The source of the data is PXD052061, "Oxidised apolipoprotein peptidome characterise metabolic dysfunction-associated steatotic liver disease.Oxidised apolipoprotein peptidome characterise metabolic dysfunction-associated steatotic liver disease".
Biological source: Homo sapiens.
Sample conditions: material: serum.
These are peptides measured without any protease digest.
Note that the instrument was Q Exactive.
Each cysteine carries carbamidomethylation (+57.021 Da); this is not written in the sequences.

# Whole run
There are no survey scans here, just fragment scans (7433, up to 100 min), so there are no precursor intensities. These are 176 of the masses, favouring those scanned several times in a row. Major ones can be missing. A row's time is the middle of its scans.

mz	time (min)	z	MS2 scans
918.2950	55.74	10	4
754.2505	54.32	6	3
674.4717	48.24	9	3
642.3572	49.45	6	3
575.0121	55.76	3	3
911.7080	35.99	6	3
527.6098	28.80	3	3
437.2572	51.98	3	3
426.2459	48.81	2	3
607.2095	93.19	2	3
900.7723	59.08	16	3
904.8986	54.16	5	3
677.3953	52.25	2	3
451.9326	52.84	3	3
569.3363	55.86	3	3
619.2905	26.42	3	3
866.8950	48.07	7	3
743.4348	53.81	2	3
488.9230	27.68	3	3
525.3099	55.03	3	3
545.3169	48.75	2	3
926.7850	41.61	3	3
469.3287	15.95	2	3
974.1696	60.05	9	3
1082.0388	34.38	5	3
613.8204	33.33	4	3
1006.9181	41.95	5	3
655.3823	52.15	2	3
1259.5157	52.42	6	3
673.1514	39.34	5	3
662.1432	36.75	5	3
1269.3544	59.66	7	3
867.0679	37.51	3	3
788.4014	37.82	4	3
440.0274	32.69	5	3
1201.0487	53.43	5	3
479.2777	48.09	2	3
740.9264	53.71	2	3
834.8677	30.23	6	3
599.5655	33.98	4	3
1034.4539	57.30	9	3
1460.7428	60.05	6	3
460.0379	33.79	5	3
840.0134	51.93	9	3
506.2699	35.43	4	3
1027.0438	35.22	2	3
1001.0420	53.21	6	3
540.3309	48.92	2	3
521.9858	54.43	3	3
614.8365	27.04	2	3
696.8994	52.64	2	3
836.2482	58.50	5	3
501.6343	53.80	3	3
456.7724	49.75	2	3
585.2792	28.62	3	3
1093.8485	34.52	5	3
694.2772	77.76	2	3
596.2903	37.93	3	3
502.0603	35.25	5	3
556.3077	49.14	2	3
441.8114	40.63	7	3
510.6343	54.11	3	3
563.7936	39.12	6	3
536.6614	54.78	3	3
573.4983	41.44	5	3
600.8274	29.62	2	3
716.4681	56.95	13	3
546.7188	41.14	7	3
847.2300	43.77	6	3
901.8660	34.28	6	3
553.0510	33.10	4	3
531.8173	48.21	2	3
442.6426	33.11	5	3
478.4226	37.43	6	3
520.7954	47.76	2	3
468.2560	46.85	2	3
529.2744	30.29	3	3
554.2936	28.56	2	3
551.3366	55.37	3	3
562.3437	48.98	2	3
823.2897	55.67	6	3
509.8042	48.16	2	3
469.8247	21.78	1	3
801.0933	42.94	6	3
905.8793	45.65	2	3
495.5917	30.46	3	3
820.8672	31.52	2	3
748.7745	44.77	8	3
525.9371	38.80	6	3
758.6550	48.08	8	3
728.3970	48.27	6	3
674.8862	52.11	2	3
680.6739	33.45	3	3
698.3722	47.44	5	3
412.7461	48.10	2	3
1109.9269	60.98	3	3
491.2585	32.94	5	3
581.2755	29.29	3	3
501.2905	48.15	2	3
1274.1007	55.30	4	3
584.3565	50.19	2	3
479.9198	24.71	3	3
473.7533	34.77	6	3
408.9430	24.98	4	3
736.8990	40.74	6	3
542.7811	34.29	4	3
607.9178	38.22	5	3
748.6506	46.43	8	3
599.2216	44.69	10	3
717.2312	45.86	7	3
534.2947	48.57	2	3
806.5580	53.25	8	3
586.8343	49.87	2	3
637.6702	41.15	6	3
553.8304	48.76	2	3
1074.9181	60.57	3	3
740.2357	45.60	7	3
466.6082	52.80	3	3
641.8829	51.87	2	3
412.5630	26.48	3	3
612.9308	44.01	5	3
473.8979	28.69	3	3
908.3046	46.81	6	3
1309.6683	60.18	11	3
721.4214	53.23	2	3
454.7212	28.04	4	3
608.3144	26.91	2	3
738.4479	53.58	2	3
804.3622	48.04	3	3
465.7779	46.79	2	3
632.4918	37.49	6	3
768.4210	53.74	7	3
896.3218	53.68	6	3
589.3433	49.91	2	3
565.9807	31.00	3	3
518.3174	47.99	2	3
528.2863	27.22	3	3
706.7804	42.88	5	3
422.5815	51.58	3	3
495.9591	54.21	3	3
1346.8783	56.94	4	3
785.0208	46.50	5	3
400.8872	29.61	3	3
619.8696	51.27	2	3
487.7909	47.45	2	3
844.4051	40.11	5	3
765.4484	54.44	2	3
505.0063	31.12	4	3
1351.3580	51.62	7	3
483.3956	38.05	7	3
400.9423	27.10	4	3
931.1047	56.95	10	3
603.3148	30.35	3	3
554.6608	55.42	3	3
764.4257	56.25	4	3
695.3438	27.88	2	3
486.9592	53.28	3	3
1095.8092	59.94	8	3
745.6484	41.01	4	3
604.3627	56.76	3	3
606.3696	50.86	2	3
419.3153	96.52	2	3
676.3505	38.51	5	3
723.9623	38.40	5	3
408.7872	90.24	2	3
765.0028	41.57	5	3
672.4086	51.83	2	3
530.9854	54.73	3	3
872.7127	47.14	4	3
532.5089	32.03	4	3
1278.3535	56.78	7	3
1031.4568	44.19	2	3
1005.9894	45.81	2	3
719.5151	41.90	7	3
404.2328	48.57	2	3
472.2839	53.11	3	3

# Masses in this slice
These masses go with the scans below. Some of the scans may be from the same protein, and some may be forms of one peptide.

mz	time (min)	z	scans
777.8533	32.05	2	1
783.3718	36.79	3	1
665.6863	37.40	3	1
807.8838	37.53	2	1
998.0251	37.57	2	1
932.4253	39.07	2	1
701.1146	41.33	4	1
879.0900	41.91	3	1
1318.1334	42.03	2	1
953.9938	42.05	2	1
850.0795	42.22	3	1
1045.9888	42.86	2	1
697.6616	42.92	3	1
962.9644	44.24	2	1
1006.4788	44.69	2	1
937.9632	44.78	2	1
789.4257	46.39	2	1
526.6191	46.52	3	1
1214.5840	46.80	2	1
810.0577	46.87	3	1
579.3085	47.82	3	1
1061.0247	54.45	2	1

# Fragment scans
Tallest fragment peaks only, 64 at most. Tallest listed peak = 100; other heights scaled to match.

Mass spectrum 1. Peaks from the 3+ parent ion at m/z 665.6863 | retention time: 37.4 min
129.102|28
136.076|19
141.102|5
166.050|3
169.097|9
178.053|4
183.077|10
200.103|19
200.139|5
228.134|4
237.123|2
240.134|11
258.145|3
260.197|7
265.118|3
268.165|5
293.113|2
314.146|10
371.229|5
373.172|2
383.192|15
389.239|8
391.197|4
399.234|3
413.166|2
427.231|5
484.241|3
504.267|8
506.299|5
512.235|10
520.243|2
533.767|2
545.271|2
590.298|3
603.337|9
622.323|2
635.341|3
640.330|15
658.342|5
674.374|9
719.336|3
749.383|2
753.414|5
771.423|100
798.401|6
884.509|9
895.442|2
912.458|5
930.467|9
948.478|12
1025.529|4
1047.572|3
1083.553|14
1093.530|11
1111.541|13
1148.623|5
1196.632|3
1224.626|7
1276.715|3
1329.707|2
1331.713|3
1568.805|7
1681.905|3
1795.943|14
Possible peptides: {"AQNLYEKTYLPAVDEKL": 0.99}
Protein: Apolipoprotein C-II (APOC2, P02655)
Fragment assignments: 260.197 y2 +KL, 389.239 y3 +E, 504.267 y4 +D, 603.337 y5 +V, 674.374 y6 +A, 771.423 y7 +P, 884.509 y8 +L, 1047.572 y9 +Y, 1148.623 y10 +T, 1276.715 y11 +K, 1681.905 y14 +LYE, 1795.943 y15 +N, 200.103 b2 +AQ, 314.146 b3 +N, 427.231 b4 +L, 590.298 b5 +Y, 719.336 b6 +E, 948.478 b8 +KT, 1111.541 b9 +Y, 1224.626 b10 +L, 371.229 y3-H2O, 753.414 y7-H2O, 183.077 b2-NH3, 930.467 b8-H2O, 1093.530 b9-H2O, 399.234 a4, 1083.553 a9, 1196.632 a10, 141.102 int(PA-CO), 169.097 int(PA), 200.139 int(NL-CO), 228.134 int(NL), 237.123 int(TY-CO), 240.134 int(EK-H2O), 258.145 int(EK), 265.118 int(TY), 268.165 int(PAV), 293.113 int(YE), 373.172 int(DEK), 383.192 int(PAVD), 391.197 int(NLY), 506.299 int(KTYL), 512.235 int(PAVDE), 520.243 int(NLYE), 640.330 int(PAVDEK), 136.076 Imm-Y

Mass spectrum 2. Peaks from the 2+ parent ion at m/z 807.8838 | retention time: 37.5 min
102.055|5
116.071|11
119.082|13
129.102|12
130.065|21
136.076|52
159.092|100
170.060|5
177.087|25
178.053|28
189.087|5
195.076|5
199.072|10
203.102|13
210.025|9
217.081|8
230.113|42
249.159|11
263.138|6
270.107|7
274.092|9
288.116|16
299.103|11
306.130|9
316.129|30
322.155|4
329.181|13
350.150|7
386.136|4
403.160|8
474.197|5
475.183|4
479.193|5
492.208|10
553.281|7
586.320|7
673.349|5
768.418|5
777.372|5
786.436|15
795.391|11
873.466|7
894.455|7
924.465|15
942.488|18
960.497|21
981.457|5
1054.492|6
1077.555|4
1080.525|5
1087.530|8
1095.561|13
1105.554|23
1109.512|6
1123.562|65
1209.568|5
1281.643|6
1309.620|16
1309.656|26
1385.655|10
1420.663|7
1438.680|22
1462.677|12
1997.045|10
Possible peptides: {"TQVKESLSSYWESA": 0.99}
Protein: Apolipoprotein C-II (APOC2, P02655)
Fragment assignments: 177.087 y2 +SA, 306.130 y3 +E, 492.208 y4 +W, 1385.655 y12, 230.113 b2 +TQ, 329.181 b3 +V, 586.320 b5 +KE, 673.349 b6 +S, 786.436 b7 +L, 873.466 b8 +S, 960.497 b9 +S, 1123.562 b10 +Y, 1438.680 b12 +WE, 288.116 y3-H2O, 474.197 y4-H2O, 768.418 b7-H2O, 942.488 b9-H2O, 1105.554 b10-H2O, 553.281 b10-H2O²⁺, 1420.663 b12-H2O, 1095.561 a10, 189.087 int(ES-CO), 199.072 int(ES-H2O), 217.081 int(ES), 316.129 int(WE), 322.155 int(YW-CO), 350.150 int(YW), 403.160 int(WES), 479.193 int(YWE), 102.055 Imm-E, 136.076 Imm-Y, 159.092 Imm-W

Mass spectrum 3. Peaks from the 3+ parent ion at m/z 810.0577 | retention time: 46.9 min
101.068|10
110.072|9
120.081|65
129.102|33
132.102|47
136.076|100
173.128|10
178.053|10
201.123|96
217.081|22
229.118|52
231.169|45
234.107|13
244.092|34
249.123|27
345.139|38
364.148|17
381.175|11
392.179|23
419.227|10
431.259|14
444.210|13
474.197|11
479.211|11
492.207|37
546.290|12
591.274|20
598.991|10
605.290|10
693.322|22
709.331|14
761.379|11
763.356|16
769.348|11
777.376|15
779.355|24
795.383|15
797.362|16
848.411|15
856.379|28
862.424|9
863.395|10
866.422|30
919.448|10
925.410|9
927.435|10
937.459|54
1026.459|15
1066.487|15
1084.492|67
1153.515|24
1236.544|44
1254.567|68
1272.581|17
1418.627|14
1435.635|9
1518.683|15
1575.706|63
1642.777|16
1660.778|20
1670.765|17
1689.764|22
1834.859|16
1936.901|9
Possible peptides: {"DLYSKSTAAM[Oxidation]STYTGIFTDQVL": 0.99}
Protein: Apolipoprotein C-II (APOC2, P02655)
Fragment assignments: 132.102 y1 +L, 231.169 y2 +V, 229.118 b2 +DL, 392.179 b3 +Y, 479.211 b4 +S, 795.383 b7 +KST, 866.422 b8 +A, 937.459 b9 +A, 1084.492 b10 +M[Oxidation], 1272.581 b12 +ST, 1435.635 b13 +Y, 797.362 b15²⁺ +TG, 927.435 b17²⁺ +IF, 777.376 b7-H2O, 848.411 b8-H2O, 919.448 b9-H2O, 1066.487 b10-H2O, 1153.515 b11-H2O, 1254.567 b12-H2O, 1518.683 b14-H2O, 1575.706 b15-H2O, 1689.764 b16-NH3, 1936.901 b18-H2O, 1026.459 b19-H2O²⁺, 201.123 a2, 217.081 int(TD), 244.092 int(DQ), 249.123 int(FT), 345.139 int(TDQ), 364.148 int(FTD), 419.227 int(TGIF), 444.210 int(TDQV), 492.207 int(FTDQ), 120.081 Imm-F, 136.076 Imm-Y

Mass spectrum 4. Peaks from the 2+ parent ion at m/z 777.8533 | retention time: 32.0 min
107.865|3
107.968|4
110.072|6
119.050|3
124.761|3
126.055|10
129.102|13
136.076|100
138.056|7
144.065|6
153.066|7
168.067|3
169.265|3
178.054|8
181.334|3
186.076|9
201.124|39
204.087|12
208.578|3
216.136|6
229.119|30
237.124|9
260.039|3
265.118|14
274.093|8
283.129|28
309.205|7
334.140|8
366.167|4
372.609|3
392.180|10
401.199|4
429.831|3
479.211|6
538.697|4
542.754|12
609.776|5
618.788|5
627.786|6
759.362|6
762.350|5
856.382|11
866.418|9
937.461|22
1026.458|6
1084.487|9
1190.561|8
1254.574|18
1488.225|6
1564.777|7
Against scan 3, this peptide measures about 873.46 Da lighter. Recurring here: that scan's b2, b3, b4, b8, b9 and b10.
Possible peptides: {"DLYSKSTAAM[Oxidation]STYT": 0.99}
Protein: Apolipoprotein C-II (APOC2, P02655)
Fragment assignments: 283.129 y2 +YT, 229.119 b2 +DL, 392.180 b3 +Y, 479.211 b4 +S, 866.418 b8, 937.461 b9 +A, 1084.487 b10 +M[Oxidation], 542.754 b10²⁺, 265.118 y2-H2O, 366.167 y3-H2O, 1254.574 b12-H2O, 627.786 b12-H2O²⁺, 201.124 a2, 216.136 int(SK), 136.076 Imm-Y

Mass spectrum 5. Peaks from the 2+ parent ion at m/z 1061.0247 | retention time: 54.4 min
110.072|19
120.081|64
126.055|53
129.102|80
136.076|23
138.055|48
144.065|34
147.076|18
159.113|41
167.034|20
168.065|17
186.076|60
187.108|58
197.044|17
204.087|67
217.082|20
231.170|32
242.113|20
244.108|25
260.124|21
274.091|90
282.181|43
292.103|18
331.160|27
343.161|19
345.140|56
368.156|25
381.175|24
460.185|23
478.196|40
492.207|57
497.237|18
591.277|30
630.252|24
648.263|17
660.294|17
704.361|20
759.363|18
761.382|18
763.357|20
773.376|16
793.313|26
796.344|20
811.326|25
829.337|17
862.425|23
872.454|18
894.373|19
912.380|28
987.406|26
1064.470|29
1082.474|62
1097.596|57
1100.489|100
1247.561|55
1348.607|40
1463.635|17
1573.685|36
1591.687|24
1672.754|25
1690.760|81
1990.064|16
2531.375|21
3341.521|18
Possible peptides: {"STAAM[Oxidation]STYTGIFTDQVLSVL": 0.99}
Protein: Apolipoprotein C-II (APOC2, P02655)
Fragment assignments: 231.170 y2 +VL, 260.124 b3 +STA, 331.160 b4 +A, 478.196 b5 +M[Oxidation], 829.337 b8 +STY, 987.406 b10 +TG, 1100.489 b11 +I, 1247.561 b12 +F, 1348.607 b13 +T, 1463.635 b14 +D, 1591.687 b15 +Q, 1690.760 b16 +V, 242.113 b3-H2O, 460.185 b5-H2O, 648.263 b7-H2O, 811.326 b8-H2O, 912.380 b9-H2O, 1082.474 b11-H2O, 1573.685 b15-H2O, 1672.754 b16-H2O, 343.161 int(DQV), 345.140 int(TDQ), 492.207 int(FTDQ), 120.081 Imm-F, 136.076 Imm-Y

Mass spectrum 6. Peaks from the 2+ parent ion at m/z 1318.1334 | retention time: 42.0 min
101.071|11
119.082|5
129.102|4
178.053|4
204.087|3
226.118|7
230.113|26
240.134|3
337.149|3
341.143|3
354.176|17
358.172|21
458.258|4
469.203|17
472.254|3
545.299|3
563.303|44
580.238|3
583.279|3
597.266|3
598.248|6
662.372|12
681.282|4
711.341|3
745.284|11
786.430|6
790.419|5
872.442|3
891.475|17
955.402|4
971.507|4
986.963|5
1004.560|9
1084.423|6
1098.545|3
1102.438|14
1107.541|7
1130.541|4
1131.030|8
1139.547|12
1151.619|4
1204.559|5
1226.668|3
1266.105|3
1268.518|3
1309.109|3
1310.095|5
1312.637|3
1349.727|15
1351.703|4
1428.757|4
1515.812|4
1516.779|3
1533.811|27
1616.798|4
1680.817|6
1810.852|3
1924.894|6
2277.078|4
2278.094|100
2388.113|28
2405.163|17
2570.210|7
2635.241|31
Possible peptides: {"TQQPQQDEM[Oxidation]PSPTFLTQVKESLS": 0.99}
Protein: Apolipoprotein C-II (APOC2, P02655)
Fragment assignments: 563.303 y5, 662.372 y6 +V, 790.419 y7 +Q, 891.475 y8 +T, 1004.560 y9 +L, 1151.619 y10 +F, 1349.727 y12 +PT, 1533.811 y14 +PS, 1924.894 y17 +DEM[Oxidation], 2278.094 y20 +PQQ, 1139.547 y20²⁺, 230.113 b2 +TQ, 358.172 b3 +Q, 583.279 b5 +PQ, 711.341 b6 +Q, 955.402 b8 +DE, 1102.438 b9 +M[Oxidation], 545.299 y5-H2O, 1515.812 y14-H2O, 1516.779 y14-NH3, 1107.541 y20-CH4SO²⁺, 1130.541 y20-H2O²⁺, 1131.030 y20-NH3²⁺, 2388.113 y21-H2O, 341.143 b3-NH3, 1084.423 b9-H2O, 1268.518 b11-H2O, 1309.109 precursor-H2O²⁺, 2635.241 precursor, 226.118 int(QP), 354.176 int(QQP), 458.258 int(KESL), 469.203 int(PQQD), 598.248 int(PQQDE), 745.284 int(PQQDEM[Oxidation]), 101.071 Imm-Q

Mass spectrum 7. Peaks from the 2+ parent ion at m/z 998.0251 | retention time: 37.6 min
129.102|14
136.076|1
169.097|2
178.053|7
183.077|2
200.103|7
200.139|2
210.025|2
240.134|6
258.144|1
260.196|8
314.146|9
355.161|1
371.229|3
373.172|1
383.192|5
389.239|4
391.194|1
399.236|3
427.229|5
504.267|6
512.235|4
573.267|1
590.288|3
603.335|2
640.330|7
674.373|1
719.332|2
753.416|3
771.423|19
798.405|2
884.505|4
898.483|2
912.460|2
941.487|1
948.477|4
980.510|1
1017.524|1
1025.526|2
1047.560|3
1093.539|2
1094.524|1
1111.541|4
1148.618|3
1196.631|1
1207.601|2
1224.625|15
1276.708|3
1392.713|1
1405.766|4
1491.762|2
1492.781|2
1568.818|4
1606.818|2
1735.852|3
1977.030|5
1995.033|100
The same neutral mass as scan 1, at another charge and at about the same time. Shared peaks include scan 1's y3, y4, y5, y6, y7, y8, y10 and y11.
Possible peptides: {"AQNLYEKTYLPAVDEKL": 0.99}
Protein: Apolipoprotein C-II (APOC2, P02655)
Fragment assignments: 260.196 y2 +KL, 389.239 y3 +E, 504.267 y4 +D, 603.335 y5 +V, 674.373 y6 +A, 771.423 y7 +P, 884.505 y8 +L, 1148.618 y10 +TY, 1276.708 y11 +K, 1405.766 y12 +E, 1568.818 y13 +Y, 898.483 y15²⁺ +NL, 200.103 b2 +AQ, 314.146 b3 +N, 427.229 b4 +L, 590.288 b5 +Y, 719.332 b6 +E, 948.477 b8 +KT, 1111.541 b9 +Y, 1224.625 b10 +L, 1392.713 b12 +PA, 1606.818 b14 +VD, 1735.852 b15 +E, 371.229 y3-H2O, 753.416 y7-H2O, 183.077 b2-NH3, 573.267 b5-NH3, 1093.539 b9-H2O, 1094.524 b9-NH3, 1207.601 b10-NH3, 399.236 a4, 1196.631 a10, 1995.033 precursor, 169.097 int(PA), 240.134 int(EK-H2O), 258.144 int(EK), 355.161 int(DEK-H2O), 373.172 int(DEK), 383.192 int(PAVD), 391.194 int(NLY), 512.235 int(PAVDE), 640.330 int(PAVDEK), 136.076 Imm-Y

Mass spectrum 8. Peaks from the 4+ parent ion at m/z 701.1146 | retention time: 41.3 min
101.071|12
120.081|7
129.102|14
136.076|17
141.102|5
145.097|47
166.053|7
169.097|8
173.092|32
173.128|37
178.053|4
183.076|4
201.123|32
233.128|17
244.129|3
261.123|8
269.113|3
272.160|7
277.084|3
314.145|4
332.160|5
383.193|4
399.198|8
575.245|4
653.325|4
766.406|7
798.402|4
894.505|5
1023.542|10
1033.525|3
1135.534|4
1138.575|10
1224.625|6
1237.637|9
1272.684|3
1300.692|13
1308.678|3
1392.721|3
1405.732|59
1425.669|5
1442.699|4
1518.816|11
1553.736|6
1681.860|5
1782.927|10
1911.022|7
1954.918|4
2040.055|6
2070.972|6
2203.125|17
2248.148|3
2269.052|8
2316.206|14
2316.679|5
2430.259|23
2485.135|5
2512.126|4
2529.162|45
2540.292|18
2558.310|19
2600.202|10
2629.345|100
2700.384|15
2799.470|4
Possible peptides: {"TAAQNLYEKTYLPAVDEKLRDLYS": 0.99}
Protein: Apolipoprotein C-II (APOC2, P02655)
Fragment assignments: 269.113 y2 +YS, 653.325 y5 +RDL, 766.406 y6 +L, 894.505 y7 +K, 1023.542 y8 +E, 1138.575 y9 +D, 1237.637 y10 +V, 1308.678 y11 +A, 1405.732 y12 +P, 1518.816 y13 +L, 1782.927 y15 +TY, 1911.022 y16 +K, 2040.055 y17 +E, 2203.125 y18 +Y, 2316.206 y19 +L, 2430.259 y20 +N, 2558.310 y21 +Q, 2629.345 y22 +A, 2700.384 y23 +A, 173.092 b2 +TA, 244.129 b3 +A, 2540.292 y21-H2O, 145.097 a2, 141.102 int(PA-CO), 169.097 int(PA), 314.145 int(AQN), 383.193 int(PAVD), 101.071 Imm-Q, 136.076 Imm-Y

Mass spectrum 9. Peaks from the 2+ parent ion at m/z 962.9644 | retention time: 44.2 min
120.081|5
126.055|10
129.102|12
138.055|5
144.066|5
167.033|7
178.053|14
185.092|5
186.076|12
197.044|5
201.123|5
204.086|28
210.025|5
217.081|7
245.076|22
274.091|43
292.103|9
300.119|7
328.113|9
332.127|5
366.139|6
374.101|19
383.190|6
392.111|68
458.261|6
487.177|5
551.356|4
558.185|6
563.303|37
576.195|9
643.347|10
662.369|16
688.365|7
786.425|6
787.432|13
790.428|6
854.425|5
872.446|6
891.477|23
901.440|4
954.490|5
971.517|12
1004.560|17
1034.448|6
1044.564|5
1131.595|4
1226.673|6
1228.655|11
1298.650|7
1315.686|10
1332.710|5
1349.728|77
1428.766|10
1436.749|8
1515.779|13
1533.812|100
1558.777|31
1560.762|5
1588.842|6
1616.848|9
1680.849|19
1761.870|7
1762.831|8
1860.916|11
Compared with scan 6, the neutral mass is about 710.34 Da lighter. Recurring here: that scan's y5, y6, y7, y8, y9, y12 and y14.
Possible peptides: {"DEM[Oxidation]PSPTFLTQVKESLS": 0.99}
Protein: Apolipoprotein C-II (APOC2, P02655)
Fragment assignments: 563.303 y5, 662.369 y6 +V, 790.428 y7 +Q, 891.477 y8 +T, 1004.560 y9 +L, 1349.728 y12 +PTF, 1436.749 y13 +S, 1533.812 y14 +P, 1680.849 y15 +M[Oxidation], 245.076 b2 +DE, 392.111 b3 +M[Oxidation], 576.195 b5 +PS, 1034.448 b9, 201.123 y2-H2O, 1332.710 y12-NH3, 1616.848 y15-CH4SO, 328.113 b3-CH4SO, 374.101 b3-H2O, 558.185 b5-H2O, 901.440 b16-H2O²⁺, 217.081 a2, 185.092 int(PS), 332.127 int(M[Oxidation]PS), 383.190 int(PSPT), 458.261 int(KESL), 643.347 int(PSPTFL), 688.365 int(PTFLTQ), 120.081 Imm-F

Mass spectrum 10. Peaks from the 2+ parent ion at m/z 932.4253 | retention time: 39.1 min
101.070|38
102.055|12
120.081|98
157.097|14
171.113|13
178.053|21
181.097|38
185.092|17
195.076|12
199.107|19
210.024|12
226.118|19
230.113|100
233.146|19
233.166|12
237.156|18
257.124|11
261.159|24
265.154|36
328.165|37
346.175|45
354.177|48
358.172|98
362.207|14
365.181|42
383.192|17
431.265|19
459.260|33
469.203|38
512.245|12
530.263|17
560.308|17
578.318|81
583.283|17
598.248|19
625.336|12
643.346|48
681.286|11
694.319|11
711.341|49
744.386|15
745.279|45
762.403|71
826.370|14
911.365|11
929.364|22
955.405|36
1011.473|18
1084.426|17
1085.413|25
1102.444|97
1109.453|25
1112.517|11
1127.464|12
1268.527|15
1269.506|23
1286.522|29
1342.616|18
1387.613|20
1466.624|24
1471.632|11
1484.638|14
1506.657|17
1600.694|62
Relative to scan 6, the neutral mass is about 771.42 Da lighter. Recurring here: scan 6's b2, b3, b5, b6, b8 and b9. Moved by the same mass: scan 6's y12 to 578.318 (y5 here), y14 to 762.403 (y7 here).
Possible peptides: {"TQQPQQDEM[Oxidation]PSPTFLT": 0.99}
Protein: Apolipoprotein C-II (APOC2, P02655)
Fragment assignments: 578.318 y5, 762.403 y7 +PS, 230.113 b2 +TQ, 358.172 b3 +Q, 583.283 b5 +PQ, 711.341 b6 +Q, 826.370 b7 +D, 955.405 b8 +E, 1102.444 b9 +M[Oxidation], 1286.522 b11 +PS, 1484.638 b13 +PT, 102.055 y1-H2O, 362.207 y3-H2O, 560.308 y5-H2O, 744.386 y7-H2O, 694.319 b6-NH3, 1084.426 b9-H2O, 1085.413 b9-NH3, 1268.527 b11-H2O, 1269.506 b11-NH3, 1466.624 b13-H2O, 157.097 int(PS-CO), 171.113 int(PT-CO), 181.097 int(PT-H2O), 185.092 int(PS), 199.107 int(PT), 226.118 int(QP), 233.166 int(FL-CO), 257.124 int(QQ), 261.159 int(FL), 328.165 int(PTF-H2O), 346.175 int(PTF), 354.177 int(QQP), 383.192 int(PSPT), 459.260 int(PTFL), 469.203 int(PQQD), 530.263 int(PSPTF), 598.248 int(PQQDE), 643.346 int(PSPTFL), 745.279 int(PQQDEM[Oxidation]), 101.070 Imm-Q, 120.081 Imm-F

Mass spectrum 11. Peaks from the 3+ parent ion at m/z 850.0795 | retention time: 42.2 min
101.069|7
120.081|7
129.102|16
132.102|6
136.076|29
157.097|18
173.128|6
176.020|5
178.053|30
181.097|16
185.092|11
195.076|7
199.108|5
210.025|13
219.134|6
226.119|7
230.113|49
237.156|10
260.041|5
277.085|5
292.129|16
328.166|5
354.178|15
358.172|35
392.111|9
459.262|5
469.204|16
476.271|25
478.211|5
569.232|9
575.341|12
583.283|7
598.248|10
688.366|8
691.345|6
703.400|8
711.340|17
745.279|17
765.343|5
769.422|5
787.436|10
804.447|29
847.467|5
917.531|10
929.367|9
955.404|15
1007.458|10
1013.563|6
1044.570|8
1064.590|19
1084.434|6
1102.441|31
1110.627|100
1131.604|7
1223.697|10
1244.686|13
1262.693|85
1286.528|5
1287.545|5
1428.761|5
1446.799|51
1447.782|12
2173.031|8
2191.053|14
Against scan 6, the neutral mass is about 87.04 Da lighter. Recurring here: scan 6's b2, b3, b5, b6, b8 and b9. Shifted by that mass: that scan's y5 to 476.271 (y4 here), y6 to 575.341 (y5 here), y7 to 703.400 (y6 here), y8 to 804.447 (y7 here), y9 to 917.531 (y8 here).
Possible peptides: {"TQQPQQDEM[Oxidation]PSPTFLTQVKESL": 0.99}
Protein: Apolipoprotein C-II (APOC2, P02655)
Fragment assignments: 132.102 y1 +L, 219.134 y2 +S, 476.271 y4 +KE, 575.341 y5 +V, 703.400 y6 +Q, 804.447 y7 +T, 917.531 y8 +L, 459.262 y8²⁺, 1064.590 y9 +F, 1262.693 y11 +PT, 1446.799 y13 +PS, 2191.053 y19, 230.113 b2 +TQ, 358.172 b3 +Q, 583.283 b5 +PQ, 711.340 b6 +Q, 955.404 b8 +DE, 1102.441 b9 +M[Oxidation], 1286.528 b11 +PS, 1244.686 y11-H2O, 1428.761 y13-H2O, 2173.031 y19-H2O, 1084.434 b9-H2O, 157.097 int(PS-CO), 181.097 int(PT-H2O), 185.092 int(PS), 199.108 int(PT), 226.119 int(QP), 277.085 int(EM[Oxidation]), 354.178 int(QQP), 392.111 int(DEM[Oxidation]), 469.204 int(PQQD), 598.248 int(PQQDE), 688.366 int(PTFLTQ), 745.279 int(PQQDEM[Oxidation]), 120.081 Imm-F

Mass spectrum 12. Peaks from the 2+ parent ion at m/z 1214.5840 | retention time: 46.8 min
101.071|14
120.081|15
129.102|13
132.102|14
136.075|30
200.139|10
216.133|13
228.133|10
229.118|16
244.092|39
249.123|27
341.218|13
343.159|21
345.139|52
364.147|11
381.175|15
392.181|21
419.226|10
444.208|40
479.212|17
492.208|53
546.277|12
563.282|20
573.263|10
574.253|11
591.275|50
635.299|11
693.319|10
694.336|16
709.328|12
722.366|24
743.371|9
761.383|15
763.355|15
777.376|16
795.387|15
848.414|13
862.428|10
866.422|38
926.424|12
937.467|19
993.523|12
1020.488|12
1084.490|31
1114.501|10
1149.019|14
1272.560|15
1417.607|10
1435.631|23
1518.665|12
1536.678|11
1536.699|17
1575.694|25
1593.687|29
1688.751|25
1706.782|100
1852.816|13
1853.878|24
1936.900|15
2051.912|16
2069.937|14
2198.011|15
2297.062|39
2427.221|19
Same neutral mass as scan 3, in a different charge state and at about the same time. Shared peaks include scan 3's b4, b7, b8, b9, b10, b12, b13 and y1.
Possible peptides: {"DLYSKSTAAM[Oxidation]STYTGIFTDQVL": 0.99}
Protein: Apolipoprotein C-II (APOC2, P02655)
Fragment assignments: 132.102 y1 +L, 722.366 y6, 993.523 y9 +TGI, 229.118 b2 +DL, 392.181 b3 +Y, 479.212 b4 +S, 694.336 b6 +KS, 795.387 b7 +T, 866.422 b8 +A, 937.467 b9 +A, 1084.490 b10 +M[Oxidation], 1272.560 b12 +ST, 1435.631 b13 +Y, 1536.699 b14 +T, 1593.687 b15 +G, 1706.782 b16 +I, 1853.878 b17 +F, 2069.937 b19 +TD, 2198.011 b20 +Q, 2297.062 b21 +V, 1149.019 b21²⁺, 341.218 y3-H2O, 777.376 b7-H2O, 848.414 b8-H2O, 1417.607 b13-H2O, 709.328 b13-H2O²⁺, 1518.665 b14-H2O, 1575.694 b15-H2O, 1688.751 b16-H2O, 1936.900 b18-H2O, 2051.912 b19-H2O, 200.139 int(QV-CO), 216.133 int(SK), 228.133 int(QV), 244.092 int(DQ), 249.123 int(FT), 343.159 int(DQV), 345.139 int(TDQ), 364.147 int(FTD), 419.226 int(TGIF), 444.208 int(TDQV), 492.208 int(FTDQ), 101.071 Imm-Q, 120.081 Imm-F, 136.075 Imm-Y

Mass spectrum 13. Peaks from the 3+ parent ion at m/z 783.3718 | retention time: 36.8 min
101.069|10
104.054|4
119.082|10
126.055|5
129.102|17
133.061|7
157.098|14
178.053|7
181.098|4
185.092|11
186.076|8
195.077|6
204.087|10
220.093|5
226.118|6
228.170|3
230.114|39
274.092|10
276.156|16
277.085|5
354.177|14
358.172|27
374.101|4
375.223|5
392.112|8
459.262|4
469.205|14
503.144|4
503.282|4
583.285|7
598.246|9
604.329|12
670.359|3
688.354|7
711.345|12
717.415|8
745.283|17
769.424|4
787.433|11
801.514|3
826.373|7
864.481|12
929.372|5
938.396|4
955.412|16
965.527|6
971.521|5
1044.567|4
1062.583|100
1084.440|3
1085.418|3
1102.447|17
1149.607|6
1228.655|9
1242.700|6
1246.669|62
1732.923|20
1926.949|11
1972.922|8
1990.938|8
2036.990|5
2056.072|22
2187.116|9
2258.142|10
Compared with scan 11, the neutral mass is about 200.12 Da lighter. The peaks in common include that scan's b2, b3, b5, b6, b8 and b9. Shifted by that mass: that scan's y4 to 276.156 (y2 here), y5 to 375.223 (y3 here), y6 to 503.282 (y4 here), y7 to 604.329 (y5 here), y8 to 717.415 (y6 here).
Possible peptides: {"TQQPQQDEM[Oxidation]PSPTFLTQVKE": 0.99}
Protein: Apolipoprotein C-II (APOC2, P02655)
Fragment assignments: 276.156 y2 +KE, 375.223 y3 +V, 503.282 y4 +Q, 604.329 y5 +T, 717.415 y6 +L, 864.481 y7 +F, 965.527 y8 +T, 1062.583 y9 +P, 1149.607 y10 +S, 1246.669 y11 +P, 1990.938 y17, 230.114 b2 +TQ, 358.172 b3 +Q, 583.285 b5 +PQ, 711.345 b6 +Q, 826.373 b7 +D, 955.412 b8 +E, 1102.447 b9 +M[Oxidation], 1044.567 y9-H2O, 1228.655 y11-H2O, 688.354 y12-H2O²⁺, 1926.949 y17-CH4SO, 1972.922 y17-H2O, 1084.440 b9-H2O, 1085.418 b9-NH3, 157.098 int(PS-CO), 185.092 int(PS), 226.118 int(QP), 228.170 int(VK), 277.085 int(EM[Oxidation]), 354.177 int(QQP), 374.101 int(DEM[Oxidation]-H2O), 392.112 int(DEM[Oxidation]), 459.262 int(PTFL), 469.205 int(PQQD), 598.246 int(PQQDE), 745.283 int(PQQDEM[Oxidation]), 104.054 Imm-M

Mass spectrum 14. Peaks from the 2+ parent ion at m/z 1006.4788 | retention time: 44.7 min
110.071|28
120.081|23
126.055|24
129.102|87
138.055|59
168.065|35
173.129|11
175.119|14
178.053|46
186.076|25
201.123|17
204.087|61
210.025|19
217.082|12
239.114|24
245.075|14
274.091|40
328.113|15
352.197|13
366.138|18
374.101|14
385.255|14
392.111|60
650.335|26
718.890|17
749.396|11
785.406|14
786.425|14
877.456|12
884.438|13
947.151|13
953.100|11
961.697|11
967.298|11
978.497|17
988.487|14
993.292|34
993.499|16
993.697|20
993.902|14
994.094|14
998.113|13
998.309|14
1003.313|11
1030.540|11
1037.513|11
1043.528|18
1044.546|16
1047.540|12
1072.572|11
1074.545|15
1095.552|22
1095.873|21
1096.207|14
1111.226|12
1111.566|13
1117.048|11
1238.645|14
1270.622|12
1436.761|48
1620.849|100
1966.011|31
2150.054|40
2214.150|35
Compared with scan 9, this peptide measures about 87.03 Da heavier. Shared peaks include scan 9's b2 and b3. Shifted by that mass: scan 9's y5 to 650.335 (y6 here), y6 to 749.396 (y7 here), y7 to 877.456 (y8 here), y8 to 978.497 (y9 here), y12 to 1436.761 (y13 here).
Possible peptides: {"DEM[Oxidation]PSPTFLTQVKESLSS": 0.90}
Protein: Apolipoprotein C-II (APOC2, P02655)
Fragment assignments: 650.335 y6, 749.396 y7 +V, 877.456 y8 +Q, 978.497 y9 +T, 1238.645 y11 +FL, 1436.761 y13 +PT, 718.890 y13²⁺, 1620.849 y15 +PS, 884.438 y16²⁺ +M[Oxidation], 245.075 b2 +DE, 392.111 b3 +M[Oxidation], 1074.545 y10-NH3, 328.113 b3-CH4SO, 374.101 b3-H2O, 217.082 a2, 120.081 Imm-F

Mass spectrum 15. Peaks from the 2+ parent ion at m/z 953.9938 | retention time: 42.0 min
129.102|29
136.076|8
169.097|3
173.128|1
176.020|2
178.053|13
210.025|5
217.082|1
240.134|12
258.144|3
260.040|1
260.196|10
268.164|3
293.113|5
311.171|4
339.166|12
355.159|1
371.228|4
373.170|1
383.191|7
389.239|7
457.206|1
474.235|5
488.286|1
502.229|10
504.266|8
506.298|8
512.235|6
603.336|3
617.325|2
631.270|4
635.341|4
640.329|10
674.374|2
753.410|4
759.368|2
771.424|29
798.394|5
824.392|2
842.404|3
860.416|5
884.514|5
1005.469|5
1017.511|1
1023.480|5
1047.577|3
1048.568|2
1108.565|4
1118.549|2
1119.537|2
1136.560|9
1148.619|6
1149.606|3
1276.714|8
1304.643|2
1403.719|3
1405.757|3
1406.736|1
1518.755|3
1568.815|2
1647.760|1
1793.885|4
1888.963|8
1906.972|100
Relative to scan 7, this peptide measures about 88.06 Da lighter. Shared peaks include scan 7's y5, y6, y7, y8, y10, y11, y12 and y13. Shifted by that mass: that scan's b4 to 339.166 (b3 here), b5 to 502.229 (b4 here), b6 to 631.270 (b5 here), b8 to 860.416 (b7 here), b9 to 1023.480 (b8 here).
Possible peptides: {"[Gln->pyro-Glu]-QNLYEKTYLPAVDEKL": 0.99}
Protein: Apolipoprotein C-II (APOC2, P02655)
Fragment assignments: 260.196 y2 +KL, 389.239 y3 +E, 504.266 y4 +D, 603.336 y5 +V, 674.374 y6 +A, 771.424 y7 +P, 884.514 y8 +L, 1047.577 y9 +Y, 1148.619 y10 +T, 1276.714 y11 +K, 1405.757 y12 +E, 1568.815 y13 +Y, 339.166 b3 +[Gln->pyro-Glu]-QNL, 502.229 b4 +Y, 631.270 b5 +E, 759.368 b6 +K, 860.416 b7 +T, 1023.480 b8 +Y, 512.235 b8²⁺, 1136.560 b9 +L, 1304.643 b11 +PA, 1403.719 b12 +V, 1518.755 b13 +D, 824.392 b14²⁺ +E, 371.228 y3-H2O, 753.410 y7-H2O, 842.404 b7-H2O, 1005.469 b8-H2O, 1118.549 b9-H2O, 1119.537 b9-NH3, 311.171 a3, 474.235 a4, 1108.565 a9, 1906.972 precursor, 169.097 int(PA), 240.134 int(EK-H2O), 258.144 int(EK), 268.164 int(PAV), 293.113 int(YE), 355.159 int(DEK-H2O), 373.170 int(DEK), 383.191 int(PAVD), 506.298 int(KTYL), 640.329 int(PAVDEK), 136.076 Imm-Y

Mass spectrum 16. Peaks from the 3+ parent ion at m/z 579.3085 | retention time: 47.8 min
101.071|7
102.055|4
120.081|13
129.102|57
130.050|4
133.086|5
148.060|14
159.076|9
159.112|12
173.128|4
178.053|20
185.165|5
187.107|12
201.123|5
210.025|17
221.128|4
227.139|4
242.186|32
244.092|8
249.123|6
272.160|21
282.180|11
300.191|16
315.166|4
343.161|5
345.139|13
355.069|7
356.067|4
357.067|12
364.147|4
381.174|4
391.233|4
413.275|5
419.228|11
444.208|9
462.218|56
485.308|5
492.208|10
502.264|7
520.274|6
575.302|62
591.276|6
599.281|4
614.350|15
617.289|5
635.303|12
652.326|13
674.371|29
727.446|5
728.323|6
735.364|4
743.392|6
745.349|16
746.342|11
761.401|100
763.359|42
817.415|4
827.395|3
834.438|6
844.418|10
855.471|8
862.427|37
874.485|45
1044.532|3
Possible peptides: {"TGIFTDQVLSVLKGEE": 0.99}
Protein: Apolipoprotein C-II (APOC2, P02655)
Fragment assignments: 148.060 y1 +E, 462.218 y4 +KGE, 575.302 y5 +L, 674.371 y6 +V, 761.401 y7 +S, 874.485 y8 +L, 159.076 b2 +TG, 272.160 b3 +I, 419.228 b4 +F, 520.274 b5 +T, 635.303 b6 +D, 763.359 b7 +Q, 862.427 b8 +V, 130.050 y1-H2O, 444.208 y4-H2O, 743.392 y7-H2O, 502.264 b5-H2O, 617.289 b6-H2O, 745.349 b7-H2O, 844.418 b8-H2O, 1044.532 b10-H2O, 391.233 a4, 735.364 a7, 834.438 a8, 159.112 int(SV-CO), 173.128 int(LS-CO), 187.107 int(SV), 201.123 int(LS), 221.128 int(FT-CO), 242.186 int(LK), 244.092 int(DQ), 249.123 int(FT), 282.180 int(VLS-H2O), 300.191 int(VLS), 315.166 int(KGE), 343.161 int(DQV), 345.139 int(TDQ), 364.147 int(FTD), 413.275 int(LSVL), 492.208 int(FTDQ), 101.071 Imm-Q, 102.055 Imm-E, 120.081 Imm-F

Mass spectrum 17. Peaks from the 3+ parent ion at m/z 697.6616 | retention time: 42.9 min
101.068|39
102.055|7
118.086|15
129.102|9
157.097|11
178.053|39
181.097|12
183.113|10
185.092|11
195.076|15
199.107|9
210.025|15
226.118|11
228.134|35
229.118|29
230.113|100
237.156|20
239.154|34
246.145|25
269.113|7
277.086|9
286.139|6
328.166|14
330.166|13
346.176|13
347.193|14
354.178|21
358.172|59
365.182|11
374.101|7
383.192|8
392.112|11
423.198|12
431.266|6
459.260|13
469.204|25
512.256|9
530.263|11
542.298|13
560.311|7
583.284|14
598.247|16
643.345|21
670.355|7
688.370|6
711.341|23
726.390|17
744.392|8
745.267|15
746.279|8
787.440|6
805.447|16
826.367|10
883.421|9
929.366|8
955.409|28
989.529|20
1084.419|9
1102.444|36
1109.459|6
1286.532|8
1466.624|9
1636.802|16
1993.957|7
Against scan 10, the neutral mass is about 227.13 Da heavier. Shared peaks include scan 10's b2, b3, b5, b6, b7, b8, b9 and b11. Moved by the same mass: scan 10's y5 to 805.447 (y7 here), y7 to 989.529 (y9 here).
Possible peptides: {"TQQPQQDEM[Oxidation]PSPTFLTQV": 0.99}
Protein: Apolipoprotein C-II (APOC2, P02655)
Fragment assignments: 118.086 y1 +V, 246.145 y2 +Q, 347.193 y3 +T, 805.447 y7, 989.529 y9 +PS, 230.113 b2 +TQ, 358.172 b3 +Q, 583.284 b5 +PQ, 711.341 b6 +Q, 826.367 b7 +D, 955.409 b8 +E, 1102.444 b9 +M[Oxidation], 1286.532 b11 +PS, 228.134 y2-H2O, 229.118 y2-NH3, 330.166 y3-NH3, 787.440 y7-H2O, 1466.624 b13-H2O, 157.097 int(PS-CO), 181.097 int(PT-H2O), 185.092 int(PS), 199.107 int(PT), 226.118 int(QP), 277.086 int(EM[Oxidation]), 286.139 int(SPT), 328.166 int(PTF-H2O), 346.176 int(PTF), 354.178 int(QQP), 374.101 int(DEM[Oxidation]-H2O), 383.192 int(PSPT), 392.112 int(DEM[Oxidation]), 459.260 int(PTFL), 469.204 int(PQQD), 530.263 int(PSPTF), 560.311 int(PTFLT), 598.247 int(PQQDE), 643.345 int(PSPTFL), 688.370 int(PTFLTQ), 102.055 Imm-E

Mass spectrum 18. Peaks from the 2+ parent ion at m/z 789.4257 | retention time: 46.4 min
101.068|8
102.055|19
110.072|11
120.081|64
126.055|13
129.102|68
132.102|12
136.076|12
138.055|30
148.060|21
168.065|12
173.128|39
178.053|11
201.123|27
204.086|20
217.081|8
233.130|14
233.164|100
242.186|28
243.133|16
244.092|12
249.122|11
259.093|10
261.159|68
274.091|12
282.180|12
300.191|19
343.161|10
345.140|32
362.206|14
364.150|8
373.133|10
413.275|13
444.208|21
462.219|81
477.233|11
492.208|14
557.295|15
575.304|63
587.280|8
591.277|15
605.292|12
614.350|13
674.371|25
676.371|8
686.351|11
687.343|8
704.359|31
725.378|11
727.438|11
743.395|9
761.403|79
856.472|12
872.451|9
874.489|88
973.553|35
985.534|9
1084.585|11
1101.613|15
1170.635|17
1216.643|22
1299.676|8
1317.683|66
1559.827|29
Relative to scan 16, this peptide measures about 158.07 Da lighter. Recurring here: scan 16's y1, y4, y5, y6, y7 and y8. Shifted by that mass: scan 16's b4 to 261.159 (b2 here), b5 to 362.206 (b3 here), b6 to 477.233 (b4 here), b7 to 605.292 (b5 here), b8 to 704.359 (b6 here).
Possible peptides: {"IFTDQVLSVLKGEE": 0.99}
Protein: Apolipoprotein C-II (APOC2, P02655)
Fragment assignments: 148.060 y1 +E, 462.219 y4 +KGE, 575.304 y5 +L, 674.371 y6 +V, 761.403 y7 +S, 874.489 y8 +L, 973.553 y9 +V, 1101.613 y10 +Q, 1216.643 y11 +D, 1317.683 y12 +T, 261.159 b2 +IF, 362.206 b3 +T, 477.233 b4 +D, 605.292 b5 +Q, 704.359 b6 +V, 259.093 y2-H2O, 444.208 y4-H2O, 557.295 y5-H2O, 743.395 y7-H2O, 856.472 y8-H2O, 1084.585 y10-NH3, 1299.676 y12-H2O, 587.280 b5-H2O, 686.351 b6-H2O, 985.534 b9-H2O, 614.350 b11-NH3²⁺, 233.164 a2, 173.128 int(LS-CO), 201.123 int(LS), 217.081 int(TD), 242.186 int(LK), 244.092 int(DQ), 249.122 int(FT), 282.180 int(VLS-H2O), 300.191 int(VLS), 343.161 int(DQV), 345.140 int(TDQ), 364.150 int(FTD), 413.275 int(LSVL), 492.208 int(FTDQ), 102.055 Imm-E, 120.081 Imm-F

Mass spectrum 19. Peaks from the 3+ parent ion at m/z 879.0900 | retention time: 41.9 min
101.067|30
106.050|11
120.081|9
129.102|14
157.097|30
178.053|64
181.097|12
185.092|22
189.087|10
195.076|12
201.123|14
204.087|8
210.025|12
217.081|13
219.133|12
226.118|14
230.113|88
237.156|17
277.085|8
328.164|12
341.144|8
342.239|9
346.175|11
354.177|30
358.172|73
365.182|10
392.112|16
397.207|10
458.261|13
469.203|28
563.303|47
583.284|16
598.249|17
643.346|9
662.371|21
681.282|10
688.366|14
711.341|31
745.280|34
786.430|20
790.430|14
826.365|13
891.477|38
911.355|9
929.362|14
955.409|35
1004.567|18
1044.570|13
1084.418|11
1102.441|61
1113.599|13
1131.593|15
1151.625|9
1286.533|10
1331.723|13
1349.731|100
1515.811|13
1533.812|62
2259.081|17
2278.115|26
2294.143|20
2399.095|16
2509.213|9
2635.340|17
Same neutral mass as scan 6, in a different charge state and at about the same time. Shared peaks include that scan's y5, y6, y7, y8, y9, y10, y12 and y14.
Possible peptides: {"TQQPQQDEM[Oxidation]PSPTFLTQVKESLS": 0.99}
Protein: Apolipoprotein C-II (APOC2, P02655)
Fragment assignments: 106.050 y1 +S, 219.133 y2 +L, 563.303 y5 +KES, 662.371 y6 +V, 790.430 y7 +Q, 891.477 y8 +T, 1004.567 y9 +L, 1151.625 y10 +F, 1349.731 y12 +PT, 1533.812 y14 +PS, 230.113 b2 +TQ, 358.172 b3 +Q, 583.284 b5 +PQ, 711.341 b6 +Q, 826.365 b7 +D, 955.409 b8 +E, 1102.441 b9 +M[Oxidation], 1286.533 b11 +PS, 201.123 y2-H2O, 1331.723 y12-H2O, 1515.811 y14-H2O, 341.144 b3-NH3, 2399.095 b21-H2O, 157.097 int(PS-CO), 185.092 int(PS), 189.087 int(ES-CO), 217.081 int(ES), 226.118 int(QP), 277.085 int(EM[Oxidation]), 328.164 int(PTF-H2O), 346.175 int(PTF), 354.177 int(QQP), 392.112 int(DEM[Oxidation]), 458.261 int(KESL), 469.203 int(PQQD), 598.249 int(PQQDE), 643.346 int(PSPTFL), 688.366 int(PTFLTQ), 745.280 int(PQQDEM[Oxidation]), 120.081 Imm-F

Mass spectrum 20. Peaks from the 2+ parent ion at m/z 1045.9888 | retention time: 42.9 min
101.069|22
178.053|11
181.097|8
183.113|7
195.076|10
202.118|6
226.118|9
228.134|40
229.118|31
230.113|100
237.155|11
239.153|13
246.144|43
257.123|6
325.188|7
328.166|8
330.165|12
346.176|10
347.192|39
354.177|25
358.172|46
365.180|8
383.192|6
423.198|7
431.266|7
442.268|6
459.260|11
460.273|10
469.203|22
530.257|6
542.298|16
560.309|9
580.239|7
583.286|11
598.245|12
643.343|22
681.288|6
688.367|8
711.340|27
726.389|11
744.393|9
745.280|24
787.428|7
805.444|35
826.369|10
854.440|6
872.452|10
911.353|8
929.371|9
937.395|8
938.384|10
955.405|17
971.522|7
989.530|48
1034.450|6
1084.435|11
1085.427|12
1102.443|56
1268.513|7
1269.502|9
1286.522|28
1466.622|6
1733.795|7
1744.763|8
The same neutral mass as scan 17, at another charge and at about the same time. Recurring here: that scan's b7, b8, b9, b11, y2, y3, y7 and y9.
Possible peptides: {"TQQPQQDEM[Oxidation]PSPTFLTQV": 0.99}
Protein: Apolipoprotein C-II (APOC2, P02655)
Fragment assignments: 246.144 y2 +QV, 347.192 y3 +T, 460.273 y4 +L, 805.444 y7 +PTF, 989.530 y9 +PS, 1733.795 y15, 230.113 b2 +TQ, 358.172 b3 +Q, 583.286 b5 +PQ, 711.340 b6 +Q, 826.369 b7 +D, 955.405 b8 +E, 1102.443 b9 +M[Oxidation], 1286.522 b11 +PS, 1744.763 b15, 228.134 y2-H2O, 229.118 y2-NH3, 330.165 y3-NH3, 442.268 y4-H2O, 787.428 y7-H2O, 971.522 y9-H2O, 937.395 b8-H2O, 938.384 b8-NH3, 1084.435 b9-H2O, 1085.427 b9-NH3, 1268.513 b11-H2O, 1269.502 b11-NH3, 1466.622 b13-H2O, 202.118 a2, 226.118 int(QP), 257.123 int(QQ), 328.166 int(PTF-H2O), 346.176 int(PTF), 354.177 int(QQP), 383.192 int(PSPT), 459.260 int(PTFL), 469.203 int(PQQD), 530.257 int(PSPTF), 560.309 int(PTFLT), 598.245 int(PQQDE), 643.343 int(PSPTFL), 688.367 int(PTFLTQ), 745.280 int(PQQDEM[Oxidation])

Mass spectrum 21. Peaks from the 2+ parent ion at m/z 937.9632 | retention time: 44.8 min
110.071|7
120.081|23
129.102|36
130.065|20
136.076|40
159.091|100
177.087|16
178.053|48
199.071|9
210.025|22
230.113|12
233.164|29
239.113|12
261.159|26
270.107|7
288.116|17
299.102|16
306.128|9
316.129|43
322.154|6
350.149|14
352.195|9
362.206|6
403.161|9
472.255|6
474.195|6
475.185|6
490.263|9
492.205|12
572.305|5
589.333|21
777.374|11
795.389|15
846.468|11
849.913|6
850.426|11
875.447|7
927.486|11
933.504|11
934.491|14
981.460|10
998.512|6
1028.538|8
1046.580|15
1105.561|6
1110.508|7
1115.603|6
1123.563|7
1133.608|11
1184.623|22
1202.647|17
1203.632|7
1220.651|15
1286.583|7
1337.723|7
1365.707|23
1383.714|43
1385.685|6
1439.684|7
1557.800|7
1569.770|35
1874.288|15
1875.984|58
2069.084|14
Against scan 2, the neutral mass is about 260.16 Da heavier. Recurring here: that scan's y2, y3 and y4. Moved by the same mass: scan 2's b2 to 490.263 (b4 here), b3 to 589.333 (b5 here), b5 to 846.468 (b7 here), b6 to 933.504 (b8 here), b7 to 1046.580 (b9 here).
Possible peptides: {"FLTQVKESLSSYWESA": 0.99}
Protein: Apolipoprotein C-II (APOC2, P02655)
Fragment assignments: 177.087 y2 +SA, 306.128 y3 +E, 492.205 y4 +W, 1286.583 y11, 261.159 b2 +FL, 362.206 b3 +T, 490.263 b4 +Q, 589.333 b5 +V, 846.468 b7 +KE, 933.504 b8 +S, 1046.580 b9 +L, 1133.608 b10 +S, 1220.651 b11 +S, 1383.714 b12 +Y, 1569.770 b13 +W, 849.913 b14²⁺ +E, 288.116 y3-H2O, 474.195 y4-H2O, 472.255 b4-H2O, 572.305 b5-NH3, 1115.603 b10-H2O, 1202.647 b11-H2O, 1203.632 b11-NH3, 1365.707 b12-H2O, 233.164 a2, 230.113 int(TQ), 316.129 int(WE), 322.154 int(YW-CO), 350.149 int(YW), 403.161 int(WES), 120.081 Imm-F, 136.076 Imm-Y, 159.091 Imm-W

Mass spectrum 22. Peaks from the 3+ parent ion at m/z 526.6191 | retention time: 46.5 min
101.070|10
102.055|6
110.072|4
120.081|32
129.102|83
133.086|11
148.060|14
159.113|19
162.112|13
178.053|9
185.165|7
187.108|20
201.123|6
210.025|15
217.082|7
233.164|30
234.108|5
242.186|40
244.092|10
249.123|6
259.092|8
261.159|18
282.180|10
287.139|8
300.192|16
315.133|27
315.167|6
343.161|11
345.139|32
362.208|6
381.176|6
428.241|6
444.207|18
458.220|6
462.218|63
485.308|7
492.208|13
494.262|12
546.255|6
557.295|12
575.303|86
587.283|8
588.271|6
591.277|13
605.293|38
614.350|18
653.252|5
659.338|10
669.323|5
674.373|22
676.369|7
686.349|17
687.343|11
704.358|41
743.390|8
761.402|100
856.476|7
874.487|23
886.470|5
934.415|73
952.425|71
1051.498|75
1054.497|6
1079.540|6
Same neutral mass as scan 18, at another charge and at about the same time. Recurring here: scan 18's b5, b6, y1, y4, y5, y6, y7 and y8.
Possible peptides: {"IFTDQVLSVLKGEE": 0.99}
Protein: Apolipoprotein C-II (APOC2, P02655)
Fragment assignments: 148.060 y1 +E, 462.218 y4 +KGE, 575.303 y5 +L, 674.373 y6 +V, 761.402 y7 +S, 874.487 y8 +L, 261.159 b2 +IF, 362.208 b3 +T, 605.293 b5 +DQ, 704.358 b6 +V, 259.092 y2-H2O, 444.207 y4-H2O, 557.295 y5-H2O, 743.390 y7-H2O, 856.476 y8-H2O, 587.283 b5-H2O, 588.271 b5-NH3, 686.349 b6-H2O, 886.470 b8-H2O, 614.350 b11-NH3²⁺, 233.164 a2, 676.369 a6, 159.113 int(SV-CO), 187.108 int(SV), 201.123 int(LS), 217.082 int(TD), 242.186 int(LK), 244.092 int(DQ), 249.123 int(FT), 282.180 int(VLS-H2O), 300.192 int(VLS), 315.167 int(KGE), 343.161 int(DQV), 345.139 int(TDQ), 492.208 int(FTDQ), 101.070 Imm-Q, 102.055 Imm-E, 120.081 Imm-F

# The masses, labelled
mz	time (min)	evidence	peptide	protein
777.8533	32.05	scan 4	DLYSKSTAAM[Oxidation]STYT	APOC2
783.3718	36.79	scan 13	TQQPQQDEM[Oxidation]PSPTFLTQVKE	APOC2
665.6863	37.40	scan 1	AQNLYEKTYLPAVDEKL	APOC2
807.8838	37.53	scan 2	TQVKESLSSYWESA	APOC2
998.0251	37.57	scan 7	AQNLYEKTYLPAVDEKL	APOC2
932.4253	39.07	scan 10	TQQPQQDEM[Oxidation]PSPTFLT	APOC2
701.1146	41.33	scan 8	TAAQNLYEKTYLPAVDEKLRDLYS	APOC2
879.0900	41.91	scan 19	TQQPQQDEM[Oxidation]PSPTFLTQVKESLS	APOC2
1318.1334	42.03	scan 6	TQQPQQDEM[Oxidation]PSPTFLTQVKESLS	APOC2
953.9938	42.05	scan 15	[Gln->pyro-Glu]-QNLYEKTYLPAVDEKL	APOC2
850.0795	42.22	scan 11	TQQPQQDEM[Oxidation]PSPTFLTQVKESL	APOC2
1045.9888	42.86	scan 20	TQQPQQDEM[Oxidation]PSPTFLTQV	APOC2
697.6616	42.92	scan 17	TQQPQQDEM[Oxidation]PSPTFLTQV	APOC2
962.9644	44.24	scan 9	DEM[Oxidation]PSPTFLTQVKESLS	APOC2
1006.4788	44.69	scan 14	DEM[Oxidation]PSPTFLTQVKESLSS	APOC2
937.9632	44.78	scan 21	FLTQVKESLSSYWESA	APOC2
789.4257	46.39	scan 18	IFTDQVLSVLKGEE	APOC2
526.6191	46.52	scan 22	IFTDQVLSVLKGEE	APOC2
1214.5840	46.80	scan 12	DLYSKSTAAM[Oxidation]STYTGIFTDQVL	APOC2
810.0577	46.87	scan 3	DLYSKSTAAM[Oxidation]STYTGIFTDQVL	APOC2
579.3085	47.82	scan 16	TGIFTDQVLSVLKGEE	APOC2
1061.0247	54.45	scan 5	STAAM[Oxidation]STYTGIFTDQVLSVL	APOC2

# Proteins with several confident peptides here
- Scans 1, 2, 3, 4, 5, 6, 7, 8, 9, 10, 11, 12, 13, 14, 15, 16, 17, 18, 19, 20, 21 and 22: 17 peptides of Apolipoprotein C-II (APOC2, P02655). These scans cover residues 23-51 and 53-101 of its 101 residues.